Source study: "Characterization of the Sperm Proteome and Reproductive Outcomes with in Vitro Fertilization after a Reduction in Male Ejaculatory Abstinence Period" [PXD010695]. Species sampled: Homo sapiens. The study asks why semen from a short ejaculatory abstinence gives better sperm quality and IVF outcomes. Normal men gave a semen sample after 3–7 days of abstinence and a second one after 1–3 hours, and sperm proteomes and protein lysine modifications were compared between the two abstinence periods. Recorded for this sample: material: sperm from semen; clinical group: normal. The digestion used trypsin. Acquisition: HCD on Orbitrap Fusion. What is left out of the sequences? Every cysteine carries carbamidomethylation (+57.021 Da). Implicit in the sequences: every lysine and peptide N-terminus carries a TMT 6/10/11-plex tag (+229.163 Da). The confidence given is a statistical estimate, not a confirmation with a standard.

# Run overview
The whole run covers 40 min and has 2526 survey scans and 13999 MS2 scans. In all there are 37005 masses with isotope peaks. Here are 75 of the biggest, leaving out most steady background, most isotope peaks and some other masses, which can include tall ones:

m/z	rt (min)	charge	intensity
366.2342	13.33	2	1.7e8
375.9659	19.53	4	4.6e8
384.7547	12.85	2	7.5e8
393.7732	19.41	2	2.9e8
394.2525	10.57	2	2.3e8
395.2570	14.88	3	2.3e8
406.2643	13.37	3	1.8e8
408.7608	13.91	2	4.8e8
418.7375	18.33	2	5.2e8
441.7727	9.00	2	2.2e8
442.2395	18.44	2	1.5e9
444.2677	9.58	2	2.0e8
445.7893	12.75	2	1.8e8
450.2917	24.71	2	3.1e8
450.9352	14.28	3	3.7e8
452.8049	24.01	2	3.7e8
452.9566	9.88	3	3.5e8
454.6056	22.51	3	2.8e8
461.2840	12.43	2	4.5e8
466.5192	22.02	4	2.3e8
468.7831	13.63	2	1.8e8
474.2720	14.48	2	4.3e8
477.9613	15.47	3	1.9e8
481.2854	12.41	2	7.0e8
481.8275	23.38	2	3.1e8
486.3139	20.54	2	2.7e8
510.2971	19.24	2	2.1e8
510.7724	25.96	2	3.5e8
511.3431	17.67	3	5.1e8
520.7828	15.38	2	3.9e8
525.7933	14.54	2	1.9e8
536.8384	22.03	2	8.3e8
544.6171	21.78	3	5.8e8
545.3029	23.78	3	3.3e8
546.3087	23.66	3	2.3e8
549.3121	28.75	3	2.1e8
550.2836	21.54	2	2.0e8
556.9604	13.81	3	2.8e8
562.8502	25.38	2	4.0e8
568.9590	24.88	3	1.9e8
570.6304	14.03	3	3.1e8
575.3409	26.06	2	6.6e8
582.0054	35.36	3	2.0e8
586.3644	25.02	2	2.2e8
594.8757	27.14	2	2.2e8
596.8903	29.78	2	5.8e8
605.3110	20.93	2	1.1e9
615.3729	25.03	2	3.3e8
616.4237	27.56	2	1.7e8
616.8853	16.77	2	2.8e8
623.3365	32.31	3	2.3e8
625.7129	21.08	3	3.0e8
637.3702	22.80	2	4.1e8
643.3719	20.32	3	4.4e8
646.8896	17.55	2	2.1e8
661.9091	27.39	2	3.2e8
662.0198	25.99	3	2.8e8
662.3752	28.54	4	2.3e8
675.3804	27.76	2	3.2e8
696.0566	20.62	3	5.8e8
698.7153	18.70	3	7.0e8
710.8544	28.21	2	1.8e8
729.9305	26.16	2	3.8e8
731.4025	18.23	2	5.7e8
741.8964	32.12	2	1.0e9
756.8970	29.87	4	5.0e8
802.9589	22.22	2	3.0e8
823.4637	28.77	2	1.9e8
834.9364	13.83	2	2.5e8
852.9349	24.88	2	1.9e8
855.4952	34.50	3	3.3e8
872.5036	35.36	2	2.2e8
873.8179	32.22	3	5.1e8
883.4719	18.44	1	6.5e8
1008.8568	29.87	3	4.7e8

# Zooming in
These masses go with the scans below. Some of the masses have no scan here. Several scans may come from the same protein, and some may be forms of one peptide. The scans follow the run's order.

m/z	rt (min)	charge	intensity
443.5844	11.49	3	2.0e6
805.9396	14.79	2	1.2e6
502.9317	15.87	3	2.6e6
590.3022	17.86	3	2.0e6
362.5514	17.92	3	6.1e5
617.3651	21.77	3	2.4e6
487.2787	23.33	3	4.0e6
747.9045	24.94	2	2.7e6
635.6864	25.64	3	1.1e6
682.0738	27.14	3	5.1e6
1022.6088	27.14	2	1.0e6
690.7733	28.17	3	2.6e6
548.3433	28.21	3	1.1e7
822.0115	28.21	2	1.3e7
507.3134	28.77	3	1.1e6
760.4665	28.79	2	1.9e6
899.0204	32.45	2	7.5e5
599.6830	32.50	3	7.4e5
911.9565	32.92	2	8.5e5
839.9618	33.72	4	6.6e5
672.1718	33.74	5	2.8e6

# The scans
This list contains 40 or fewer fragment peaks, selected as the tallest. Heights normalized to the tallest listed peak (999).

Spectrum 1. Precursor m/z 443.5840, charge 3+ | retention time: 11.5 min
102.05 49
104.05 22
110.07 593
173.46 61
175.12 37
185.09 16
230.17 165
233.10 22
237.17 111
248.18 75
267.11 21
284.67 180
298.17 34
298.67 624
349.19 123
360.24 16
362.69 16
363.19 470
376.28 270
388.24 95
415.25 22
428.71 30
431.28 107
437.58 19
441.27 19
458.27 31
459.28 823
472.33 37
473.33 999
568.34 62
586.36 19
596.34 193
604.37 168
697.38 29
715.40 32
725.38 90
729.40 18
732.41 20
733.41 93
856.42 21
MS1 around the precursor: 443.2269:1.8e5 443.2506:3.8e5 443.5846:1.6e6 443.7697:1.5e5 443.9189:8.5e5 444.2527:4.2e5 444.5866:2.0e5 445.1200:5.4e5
Assignments:
mz,ion
102.05,immonium E
104.05,immonium M
110.07,immonium H
230.17,cleaved tag
237.17,y2²⁺
267.11,HE internal
298.67,b4²⁺
360.24,a2
363.19,b5²⁺
376.28,y1
388.24,b2
428.71,b6²⁺
431.28,a3
437.58,parent-H2O³⁺
441.27,b3-H2O
459.28,b3
473.33,y2
568.34,a4
586.36,y3-H2O
596.34,b4
604.37,y3
697.38,a5
715.40,y4-H2O
725.38,b5
733.41,y4
856.42,b6
Candidate sequences:
1) GTAHEMPK (0.99)

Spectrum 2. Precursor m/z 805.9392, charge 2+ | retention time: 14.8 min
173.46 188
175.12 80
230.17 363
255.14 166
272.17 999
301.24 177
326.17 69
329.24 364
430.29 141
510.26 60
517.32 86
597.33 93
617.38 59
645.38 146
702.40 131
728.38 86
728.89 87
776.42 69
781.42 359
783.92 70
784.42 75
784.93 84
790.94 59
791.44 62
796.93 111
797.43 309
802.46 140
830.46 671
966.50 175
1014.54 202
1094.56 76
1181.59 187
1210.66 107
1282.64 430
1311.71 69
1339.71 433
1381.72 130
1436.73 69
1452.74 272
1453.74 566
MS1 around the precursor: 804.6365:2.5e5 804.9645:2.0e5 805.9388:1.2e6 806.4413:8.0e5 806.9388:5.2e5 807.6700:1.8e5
Assignments:
mz,ion
175.12,y1
230.17,cleaved tag
255.14,y2-NH3
272.17,y2
301.24,a1
326.17,PVE internal
329.24,b1
430.29,b2
510.26,PSPVE internal
517.32,b3
597.33,y5
617.38,a4
645.38,b4
702.40,b5
781.42,y7
796.93,parent-H2O²⁺
797.43,parent-NH3²⁺
802.46,a6
830.46,b6
966.50,y9
1014.54,b8
1094.56,y10
1181.59,y11
1210.66,b10
1282.64,y12
1311.71,a11
1339.71,b11
Candidate sequences:
1) VTSQGQPSPVEPR (0.99)

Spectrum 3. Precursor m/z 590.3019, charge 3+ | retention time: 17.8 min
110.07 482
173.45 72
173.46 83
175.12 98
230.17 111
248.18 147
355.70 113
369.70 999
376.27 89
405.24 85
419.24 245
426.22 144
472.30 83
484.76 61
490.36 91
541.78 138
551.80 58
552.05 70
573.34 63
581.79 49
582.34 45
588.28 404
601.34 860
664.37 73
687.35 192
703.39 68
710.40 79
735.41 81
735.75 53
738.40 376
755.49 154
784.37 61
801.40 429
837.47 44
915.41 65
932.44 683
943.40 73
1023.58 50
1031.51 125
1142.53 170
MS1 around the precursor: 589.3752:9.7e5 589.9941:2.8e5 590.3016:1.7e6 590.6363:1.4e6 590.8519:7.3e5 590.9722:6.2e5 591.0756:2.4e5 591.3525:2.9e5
Assignments:
mz,ion
110.07,immonium H
175.12,y1
230.17,cleaved tag
369.70,b4²⁺
419.24,b5²⁺
472.30,b2
484.76,b6²⁺
541.78,b7²⁺
573.34,a3
588.28,y5
601.34,b3
687.35,y6
710.40,a4
738.40,b4
784.37,y7-NH3
801.40,y7
837.47,b5
915.41,y8-NH3
932.44,y8
1031.51,y9
Candidate sequences:
1) EIEHVMNVGNQNR (0.99)

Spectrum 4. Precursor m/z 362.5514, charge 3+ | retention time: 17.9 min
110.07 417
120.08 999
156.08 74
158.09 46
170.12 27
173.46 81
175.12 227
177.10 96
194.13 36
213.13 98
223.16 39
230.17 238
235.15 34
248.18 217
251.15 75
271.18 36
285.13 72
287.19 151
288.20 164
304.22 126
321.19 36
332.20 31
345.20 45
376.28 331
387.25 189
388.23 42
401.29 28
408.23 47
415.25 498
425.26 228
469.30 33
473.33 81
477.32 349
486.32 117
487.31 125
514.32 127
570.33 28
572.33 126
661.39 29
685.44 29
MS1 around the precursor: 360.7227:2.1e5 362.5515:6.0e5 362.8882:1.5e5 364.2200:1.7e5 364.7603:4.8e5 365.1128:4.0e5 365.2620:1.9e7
Assignments:
mz,ion
110.07,immonium H
120.08,immonium F
158.09,y1-NH3
175.12,y1
213.13,y3²⁺
223.16,HL-CO internal
230.17,cleaved tag
251.15,HL internal
271.18,y2-NH3
285.13,FH internal
287.19,b1
288.20,y2
387.25,a2
408.23,y3-NH3
415.25,b2
425.26,y3
486.32,a3
514.32,b3
572.33,y4
661.39,b4
Candidate sequences:
1) GQVFHLR (0.99)

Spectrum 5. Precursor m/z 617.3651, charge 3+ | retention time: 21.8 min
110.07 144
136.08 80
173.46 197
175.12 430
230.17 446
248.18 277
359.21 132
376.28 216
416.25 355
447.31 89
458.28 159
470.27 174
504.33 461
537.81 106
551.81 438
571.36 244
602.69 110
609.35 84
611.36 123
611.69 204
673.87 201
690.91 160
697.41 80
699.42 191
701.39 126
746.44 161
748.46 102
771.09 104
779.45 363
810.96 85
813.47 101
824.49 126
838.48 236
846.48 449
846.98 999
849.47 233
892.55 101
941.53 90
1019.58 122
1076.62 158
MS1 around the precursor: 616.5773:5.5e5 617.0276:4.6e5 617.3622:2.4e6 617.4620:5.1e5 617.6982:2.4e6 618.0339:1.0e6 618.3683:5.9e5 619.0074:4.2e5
Assignments:
mz,ion
175.12,y1
230.17,cleaved tag
359.21,b1
458.28,b2
470.27,y4
571.36,b3
609.35,y5-NH3
611.36,parent-H2O³⁺
611.69,parent-NH3³⁺
690.91,b10²⁺
699.42,b4
746.44,y13²⁺
779.45,y7-NH3
813.47,b5
838.48,b13²⁺
941.53,b6
Candidate sequences:
1) EVLQNQLGIRPPTR (0.90)
2) EKDAAEMLGAK (0.05)
The fragments do not clearly separate these candidates.

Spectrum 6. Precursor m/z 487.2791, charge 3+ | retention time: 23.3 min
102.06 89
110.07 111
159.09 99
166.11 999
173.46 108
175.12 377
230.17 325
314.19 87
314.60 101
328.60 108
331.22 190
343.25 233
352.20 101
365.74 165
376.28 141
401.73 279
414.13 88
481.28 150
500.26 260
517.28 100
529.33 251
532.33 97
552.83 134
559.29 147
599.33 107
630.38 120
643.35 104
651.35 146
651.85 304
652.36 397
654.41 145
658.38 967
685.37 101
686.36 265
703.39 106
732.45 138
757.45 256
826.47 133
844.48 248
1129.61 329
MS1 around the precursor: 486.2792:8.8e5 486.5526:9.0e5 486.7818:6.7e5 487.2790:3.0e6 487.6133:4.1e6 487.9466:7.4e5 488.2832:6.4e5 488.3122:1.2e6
Assignments:
mz,ion
102.06,immonium E
159.09,immonium W
166.11,y2²⁺
175.12,y1
230.17,cleaved tag
314.19,y2-NH3
331.22,y2
343.25,b1
352.20,y6²⁺
401.73,y7²⁺
481.28,parent-H2O³⁺
500.26,y4-NH3
517.28,y4
529.33,b2
559.29,y9²⁺
599.33,y5-NH3
630.38,a3
643.35,b9²⁺
658.38,b3
685.37,y6-H2O
686.36,y6-NH3
703.39,y6
757.45,b4
826.47,b5-H2O
844.48,b5
1129.61,b8
Candidate sequences:
1) LWEVSVADRR (0.99)

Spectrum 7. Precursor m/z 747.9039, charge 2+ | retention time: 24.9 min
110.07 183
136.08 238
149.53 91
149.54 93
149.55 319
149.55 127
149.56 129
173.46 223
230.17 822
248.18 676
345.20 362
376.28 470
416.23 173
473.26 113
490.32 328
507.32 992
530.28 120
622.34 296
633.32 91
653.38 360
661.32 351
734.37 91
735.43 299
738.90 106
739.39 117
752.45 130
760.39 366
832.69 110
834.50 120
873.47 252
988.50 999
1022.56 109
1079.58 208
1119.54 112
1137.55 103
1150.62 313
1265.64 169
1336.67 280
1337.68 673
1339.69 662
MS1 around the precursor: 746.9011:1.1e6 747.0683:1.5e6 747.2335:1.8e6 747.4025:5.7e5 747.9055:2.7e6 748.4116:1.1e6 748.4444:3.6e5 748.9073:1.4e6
Assignments:
mz,ion
230.17,cleaved tag
345.20,b1
376.28,y1
416.23,b2
473.26,b3
507.32,y2
530.28,b4
622.34,y3
633.32,a5
661.32,b5
735.43,y4
738.90,parent-H2O²⁺
739.39,parent-NH3²⁺
760.39,b6
834.50,y5
873.47,b7
988.50,b8
1022.56,y7
1079.58,y8
1119.54,b9
1150.62,y9
Candidate sequences:
1) DAGGMVIDMK (0.99)

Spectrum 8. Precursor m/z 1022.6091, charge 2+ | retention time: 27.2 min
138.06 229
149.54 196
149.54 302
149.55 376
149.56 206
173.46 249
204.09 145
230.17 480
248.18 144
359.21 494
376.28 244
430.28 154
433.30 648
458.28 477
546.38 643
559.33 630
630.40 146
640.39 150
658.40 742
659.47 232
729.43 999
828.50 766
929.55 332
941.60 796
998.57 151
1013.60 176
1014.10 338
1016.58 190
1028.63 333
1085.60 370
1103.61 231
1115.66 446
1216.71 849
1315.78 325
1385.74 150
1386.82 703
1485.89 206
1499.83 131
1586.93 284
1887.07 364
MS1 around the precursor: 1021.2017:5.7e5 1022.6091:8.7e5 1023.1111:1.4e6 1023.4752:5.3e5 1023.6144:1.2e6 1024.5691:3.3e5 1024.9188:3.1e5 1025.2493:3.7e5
Assignments:
mz,ion
230.17,cleaved tag
359.21,b1
376.28,y1
430.28,a2
433.30,y2
458.28,b2
546.38,y3
559.33,b3
630.40,a4
640.39,b4-H2O
658.40,b4
659.47,y4
729.43,b5
828.50,b6
929.55,b7
941.60,y7
998.57,b8-H2O
1013.60,parent-H2O²⁺
1014.10,parent-H2O²⁺ isotope
1016.58,b8
1028.63,y8
1085.60,b9-H2O
1103.61,b9
1115.66,y9
1216.71,y10
1315.78,y11
1385.74,b12
1386.82,y12
1485.89,y13
1586.93,y14
Candidate sequences:
1) EVTVAVTSSPNAILGK (0.99)

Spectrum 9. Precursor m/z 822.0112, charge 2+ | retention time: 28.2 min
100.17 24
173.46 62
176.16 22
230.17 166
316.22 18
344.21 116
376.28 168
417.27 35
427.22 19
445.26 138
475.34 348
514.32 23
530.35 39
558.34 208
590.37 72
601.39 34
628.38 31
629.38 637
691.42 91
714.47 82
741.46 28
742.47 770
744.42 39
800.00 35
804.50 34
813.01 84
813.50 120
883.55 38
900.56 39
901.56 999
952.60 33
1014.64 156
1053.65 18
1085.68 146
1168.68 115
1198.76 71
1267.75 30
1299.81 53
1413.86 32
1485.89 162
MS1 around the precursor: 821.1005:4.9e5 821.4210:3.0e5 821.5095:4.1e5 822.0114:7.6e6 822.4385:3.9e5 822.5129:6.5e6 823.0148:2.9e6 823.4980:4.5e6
Assignments:
mz,ion
230.17,cleaved tag
316.22,a1
344.21,b1
376.28,y1
417.27,a2
427.22,PLTD internal
445.26,b2
475.34,y2
530.35,a3
558.34,b3
590.37,y3
601.39,a4
629.38,b4
691.42,y4
714.47,a5
742.47,b5
804.50,y5
813.01,parent-H2O²⁺
813.50,parent-NH3²⁺
883.55,y6-H2O
901.56,y6
952.60,b7
1014.64,y7
1053.65,b8
1085.68,y8
1168.68,b9
1198.76,y9
1267.75,b10
1299.81,y10
Candidate sequences:
1) NTLAIPLTDVK (0.99)

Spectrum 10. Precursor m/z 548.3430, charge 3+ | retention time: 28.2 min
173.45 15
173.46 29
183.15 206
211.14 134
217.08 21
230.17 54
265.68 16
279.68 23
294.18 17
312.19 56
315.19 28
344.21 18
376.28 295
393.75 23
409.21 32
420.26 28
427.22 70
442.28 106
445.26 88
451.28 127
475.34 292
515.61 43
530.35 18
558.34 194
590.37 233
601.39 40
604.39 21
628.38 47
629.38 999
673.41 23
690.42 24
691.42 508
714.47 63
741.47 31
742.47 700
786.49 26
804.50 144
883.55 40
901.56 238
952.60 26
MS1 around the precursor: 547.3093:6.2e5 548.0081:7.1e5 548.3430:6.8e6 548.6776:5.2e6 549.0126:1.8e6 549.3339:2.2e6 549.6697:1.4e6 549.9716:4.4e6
Same neutral mass as scan 9, in a different charge state and at about the same time. Recurring here: scan 9's b5, b7, y1, y2, y3, y4, y5 and y6.
Assignments:
mz,ion
183.15,IP-CO internal
211.14,IP internal
217.08,TD internal
230.17,cleaved tag
294.18,PLT-H2O internal
312.19,PLT internal
344.21,b1
376.28,y1
393.75,y5-H2O²⁺
427.22,PLTD internal
442.28,y6-H2O²⁺
445.26,b2
451.28,y6²⁺
475.34,y2
530.35,a3
558.34,b3
590.37,y3
629.38,b4
673.41,y4-H2O
691.42,y4
714.47,a5
742.47,b5
786.49,y5-H2O
804.50,y5
883.55,y6-H2O
901.56,y6
952.60,b7
Candidate sequences:
1) NTLAIPLTDVK (0.99)

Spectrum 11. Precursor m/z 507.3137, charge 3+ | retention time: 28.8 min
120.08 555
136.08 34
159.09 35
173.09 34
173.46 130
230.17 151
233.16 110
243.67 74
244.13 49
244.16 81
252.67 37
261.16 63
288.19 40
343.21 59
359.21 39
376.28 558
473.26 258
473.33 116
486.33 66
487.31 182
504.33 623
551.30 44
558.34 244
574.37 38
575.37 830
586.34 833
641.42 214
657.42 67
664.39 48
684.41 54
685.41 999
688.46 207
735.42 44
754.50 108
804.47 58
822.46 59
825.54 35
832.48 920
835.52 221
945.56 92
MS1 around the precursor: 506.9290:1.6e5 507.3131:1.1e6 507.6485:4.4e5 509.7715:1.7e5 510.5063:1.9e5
Assignments:
mz,ion
120.08,immonium F
230.17,cleaved tag
233.16,FL-CO internal
244.16,y2-NH3²⁺
252.67,y2²⁺
261.16,FL internal
288.19,y3²⁺
359.21,b1
376.28,y1
473.26,b2
486.33,y2-H2O
487.31,y2-NH3
504.33,y2
558.34,a3
575.37,y3
586.34,b3
657.42,a4
685.41,b4
688.46,y4
832.48,b5
835.52,y5
945.56,b6
Candidate sequences:
1) ENLVFLAQK (0.99)

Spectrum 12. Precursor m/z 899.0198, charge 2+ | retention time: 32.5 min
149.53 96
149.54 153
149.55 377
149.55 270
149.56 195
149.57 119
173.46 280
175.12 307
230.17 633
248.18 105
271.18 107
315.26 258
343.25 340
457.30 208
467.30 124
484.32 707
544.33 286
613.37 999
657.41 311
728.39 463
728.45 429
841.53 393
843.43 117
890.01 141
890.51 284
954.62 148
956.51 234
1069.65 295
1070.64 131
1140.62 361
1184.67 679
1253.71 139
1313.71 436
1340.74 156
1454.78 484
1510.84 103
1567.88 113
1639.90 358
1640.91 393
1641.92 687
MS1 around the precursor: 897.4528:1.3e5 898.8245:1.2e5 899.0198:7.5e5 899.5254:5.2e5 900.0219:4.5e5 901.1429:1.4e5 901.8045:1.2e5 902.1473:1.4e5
Assignments:
mz,ion
175.12,y1
230.17,cleaved tag
271.18,y2-NH3
315.26,a1
343.25,b1
457.30,b2
467.30,y4-NH3
484.32,y4
544.33,b3
613.37,y5
657.41,b4
728.39,y6
728.45,b5
841.53,b6
843.43,y7
890.01,parent-H2O²⁺
890.51,parent-NH3²⁺
954.62,b7
956.51,y8
1069.65,b8
1140.62,y10
1184.67,b9
1253.71,y11
1313.71,b10
1340.74,y12
1454.78,y13
Candidate sequences:
1) INSLAILDDEPVIR (0.99)

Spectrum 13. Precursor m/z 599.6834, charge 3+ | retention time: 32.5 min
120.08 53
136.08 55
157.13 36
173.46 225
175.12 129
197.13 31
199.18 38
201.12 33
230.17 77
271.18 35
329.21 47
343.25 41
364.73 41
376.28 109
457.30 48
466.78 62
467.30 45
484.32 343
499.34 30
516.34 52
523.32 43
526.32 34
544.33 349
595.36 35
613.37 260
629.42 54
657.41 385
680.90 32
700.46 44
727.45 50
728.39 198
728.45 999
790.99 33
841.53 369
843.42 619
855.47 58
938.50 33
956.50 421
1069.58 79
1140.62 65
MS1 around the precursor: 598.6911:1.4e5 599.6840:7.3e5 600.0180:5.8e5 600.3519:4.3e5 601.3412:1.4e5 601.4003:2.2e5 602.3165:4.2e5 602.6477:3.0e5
The same neutral mass as scan 12, at another charge and at about the same time. Shared peaks include scan 12's b6, y1, y4, y5, y6, y7, y8 and y10.
Assignments:
mz,ion
175.12,y1
197.13,PV internal
201.12,SL internal
230.17,cleaved tag
271.18,y2-NH3
343.25,b1
457.30,b2
467.30,y4-NH3
484.32,y4
516.34,a3
526.32,b3-H2O
544.33,b3
595.36,y5-H2O
613.37,y5
629.42,a4
657.41,b4
700.46,a5
728.39,y6
728.45,b5
841.53,b6
843.42,y7
938.50,y8-H2O
956.50,y8
1069.58,y9
1140.62,y10
Candidate sequences:
1) INSLAILDDEPVIR (0.99)

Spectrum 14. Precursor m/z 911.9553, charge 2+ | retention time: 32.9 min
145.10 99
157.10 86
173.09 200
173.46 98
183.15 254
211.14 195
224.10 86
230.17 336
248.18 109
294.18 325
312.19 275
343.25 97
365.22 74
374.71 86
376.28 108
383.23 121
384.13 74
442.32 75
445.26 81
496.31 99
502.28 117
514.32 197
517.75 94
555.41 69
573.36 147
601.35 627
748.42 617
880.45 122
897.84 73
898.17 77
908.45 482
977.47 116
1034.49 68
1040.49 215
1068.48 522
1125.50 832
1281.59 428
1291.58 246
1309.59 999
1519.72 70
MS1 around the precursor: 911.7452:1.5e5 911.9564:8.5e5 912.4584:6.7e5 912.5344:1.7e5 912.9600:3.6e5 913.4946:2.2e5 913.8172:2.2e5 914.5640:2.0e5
Assignments:
mz,ion
145.10,TA-CO internal
157.10,GV internal
173.09,TA internal
183.15,PL-CO internal
211.14,PL internal
230.17,cleaved tag
294.18,PLT-H2O internal
312.19,PLT internal
383.23,PLTA internal
445.26,b2
496.31,y5-H2O
502.28,b3
514.32,y5
573.36,a4
601.35,b4
748.42,b5
880.45,a6
908.45,b6
1040.49,a7
1068.48,b7
1125.50,b8
1281.59,a10
1291.58,b10-H2O
1309.59,b10
1519.72,b12
Candidate sequences:
1) SQGVFCCGPSPLTAI (0.99)

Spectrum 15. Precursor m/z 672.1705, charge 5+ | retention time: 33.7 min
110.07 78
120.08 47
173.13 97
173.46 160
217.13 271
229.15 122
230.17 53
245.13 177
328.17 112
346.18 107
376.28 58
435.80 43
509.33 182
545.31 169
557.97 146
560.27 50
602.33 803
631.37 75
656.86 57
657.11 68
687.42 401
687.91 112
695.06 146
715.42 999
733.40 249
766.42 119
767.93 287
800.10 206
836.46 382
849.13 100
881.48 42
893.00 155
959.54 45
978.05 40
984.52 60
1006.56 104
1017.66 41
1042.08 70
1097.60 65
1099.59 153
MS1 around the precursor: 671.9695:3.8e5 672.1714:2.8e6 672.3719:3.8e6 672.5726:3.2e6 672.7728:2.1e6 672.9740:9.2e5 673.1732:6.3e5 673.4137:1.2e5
Assignments:
mz,ion
110.07,immonium H
120.08,immonium F
217.13,PF-CO internal
230.17,cleaved tag
245.13,PF internal
328.17,PFT-H2O internal
346.18,PFT internal
376.28,y1
435.80,y3²⁺
509.33,y4²⁺
545.31,b3
557.97,y9³⁺
560.27,PFTVD internal
602.33,b4
631.37,y6²⁺
687.42,a5
687.91,y7²⁺
695.06,y14³⁺
715.42,b5
733.40,y15³⁺
766.42,y16³⁺
767.93,y8²⁺
800.10,y17³⁺
836.46,y9²⁺
849.13,y18³⁺
881.48,y19³⁺
893.00,y10²⁺
959.54,b7
978.05,y12²⁺
1006.56,y13²⁺
1017.66,y4
1042.08,y14²⁺
1099.59,y15²⁺
Candidate sequences:
1) SLDGIPFTVDAGGLIHCIEDFHKK (0.99)

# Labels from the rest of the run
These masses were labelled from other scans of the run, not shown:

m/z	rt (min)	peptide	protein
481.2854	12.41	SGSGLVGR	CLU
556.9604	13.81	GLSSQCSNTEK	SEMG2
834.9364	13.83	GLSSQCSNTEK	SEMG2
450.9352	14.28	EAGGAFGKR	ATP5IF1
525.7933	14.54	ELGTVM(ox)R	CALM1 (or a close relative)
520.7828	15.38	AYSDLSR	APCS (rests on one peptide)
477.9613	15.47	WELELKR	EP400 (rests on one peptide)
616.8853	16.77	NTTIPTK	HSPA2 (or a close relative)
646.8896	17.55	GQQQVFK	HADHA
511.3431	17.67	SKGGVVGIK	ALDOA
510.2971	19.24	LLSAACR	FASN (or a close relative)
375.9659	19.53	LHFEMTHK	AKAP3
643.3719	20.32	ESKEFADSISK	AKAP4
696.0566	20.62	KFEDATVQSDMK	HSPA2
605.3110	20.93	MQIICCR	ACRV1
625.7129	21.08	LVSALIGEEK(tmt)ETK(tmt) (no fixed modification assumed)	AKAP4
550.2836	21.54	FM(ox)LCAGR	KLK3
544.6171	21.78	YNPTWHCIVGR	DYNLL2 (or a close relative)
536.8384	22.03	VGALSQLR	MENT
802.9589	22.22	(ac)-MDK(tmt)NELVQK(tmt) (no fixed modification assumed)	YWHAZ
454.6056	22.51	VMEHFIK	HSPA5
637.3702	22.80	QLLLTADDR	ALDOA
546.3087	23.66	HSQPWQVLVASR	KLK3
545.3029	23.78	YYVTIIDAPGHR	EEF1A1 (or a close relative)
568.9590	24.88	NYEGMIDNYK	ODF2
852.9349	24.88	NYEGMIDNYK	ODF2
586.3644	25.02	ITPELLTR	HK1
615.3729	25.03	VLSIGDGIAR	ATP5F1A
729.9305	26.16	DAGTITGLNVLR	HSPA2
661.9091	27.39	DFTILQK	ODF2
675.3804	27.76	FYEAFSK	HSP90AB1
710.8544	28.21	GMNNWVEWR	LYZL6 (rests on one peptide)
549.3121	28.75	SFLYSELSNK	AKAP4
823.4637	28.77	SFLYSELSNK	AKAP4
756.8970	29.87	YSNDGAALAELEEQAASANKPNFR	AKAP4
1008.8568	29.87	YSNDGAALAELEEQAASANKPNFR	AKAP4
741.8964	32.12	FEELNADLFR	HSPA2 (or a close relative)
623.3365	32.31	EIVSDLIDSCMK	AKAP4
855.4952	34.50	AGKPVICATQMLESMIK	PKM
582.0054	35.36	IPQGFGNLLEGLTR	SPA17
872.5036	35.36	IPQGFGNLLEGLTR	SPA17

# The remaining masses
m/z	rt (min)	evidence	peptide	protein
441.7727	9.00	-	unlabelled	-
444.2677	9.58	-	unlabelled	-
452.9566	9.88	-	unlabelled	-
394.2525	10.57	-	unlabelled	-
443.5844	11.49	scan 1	GTAHEMPK	KIF3B
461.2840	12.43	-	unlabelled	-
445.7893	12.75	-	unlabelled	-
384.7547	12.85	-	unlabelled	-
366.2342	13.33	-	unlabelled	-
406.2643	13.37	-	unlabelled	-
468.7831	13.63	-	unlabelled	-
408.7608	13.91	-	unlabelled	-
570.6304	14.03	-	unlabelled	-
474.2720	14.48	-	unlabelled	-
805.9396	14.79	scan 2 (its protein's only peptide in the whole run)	VTSQGQPSPVEPR	RALGAPA2 (rests on one peptide)
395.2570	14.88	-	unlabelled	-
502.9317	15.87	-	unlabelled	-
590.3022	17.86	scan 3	EIEHVMNVGNQNR	KIF3B
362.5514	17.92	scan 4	GQVFHLR	TGM4
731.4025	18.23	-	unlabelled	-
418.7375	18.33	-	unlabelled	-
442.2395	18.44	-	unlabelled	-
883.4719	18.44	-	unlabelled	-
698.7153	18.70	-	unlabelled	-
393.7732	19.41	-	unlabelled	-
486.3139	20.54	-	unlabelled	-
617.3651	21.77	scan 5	EVLQNQLGIRPPTR	-
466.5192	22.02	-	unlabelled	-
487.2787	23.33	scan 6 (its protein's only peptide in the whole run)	LWEVSVADRR	NKIRAS2 (rests on one peptide)
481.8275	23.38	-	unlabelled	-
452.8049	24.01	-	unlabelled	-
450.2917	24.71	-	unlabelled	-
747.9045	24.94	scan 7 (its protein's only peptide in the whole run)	DAGGMVIDMK	NUP214 (rests on one peptide)
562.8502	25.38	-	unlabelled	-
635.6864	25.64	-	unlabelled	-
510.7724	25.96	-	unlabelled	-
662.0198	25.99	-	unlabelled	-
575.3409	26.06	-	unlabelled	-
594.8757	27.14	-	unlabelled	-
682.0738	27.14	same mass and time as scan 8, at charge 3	EVTVAVTSSPNAILGK	TGM4
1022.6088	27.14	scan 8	EVTVAVTSSPNAILGK	TGM4
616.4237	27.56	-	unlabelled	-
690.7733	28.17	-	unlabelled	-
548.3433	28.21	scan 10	NTLAIPLTDVK	TGM4
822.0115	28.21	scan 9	NTLAIPLTDVK	TGM4
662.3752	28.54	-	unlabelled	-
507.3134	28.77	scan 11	ENLVFLAQK	STAT5A (or a close relative)
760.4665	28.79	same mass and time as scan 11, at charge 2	ENLVFLAQK	STAT5A (or a close relative)
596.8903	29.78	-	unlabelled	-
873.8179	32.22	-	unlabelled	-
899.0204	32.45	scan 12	INSLAILDDEPVIR	TGM4
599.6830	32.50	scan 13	INSLAILDDEPVIR	TGM4
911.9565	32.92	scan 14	SQGVFCCGPSPLTAI	TGM4
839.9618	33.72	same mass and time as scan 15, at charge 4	SLDGIPFTVDAGGLIHCIEDFHKK	LPP
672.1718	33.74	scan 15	SLDGIPFTVDAGGLIHCIEDFHKK	LPP

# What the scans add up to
- Scans 1 and 3: 2 peptides of Kinesin-like protein KIF3B (KIF3B, O15066). These scans cover residues 48-55 and 189-201 of its 747 residues.
- Scans 4, 8, 9, 10, 12, 13 and 14: 5 peptides of Protein-glutamine gamma-glutamyltransferase 4 (TGM4, P49221). These scans cover residues 39-45, 100-115, 357-371, 549-562 and 611-621 of its 684 residues.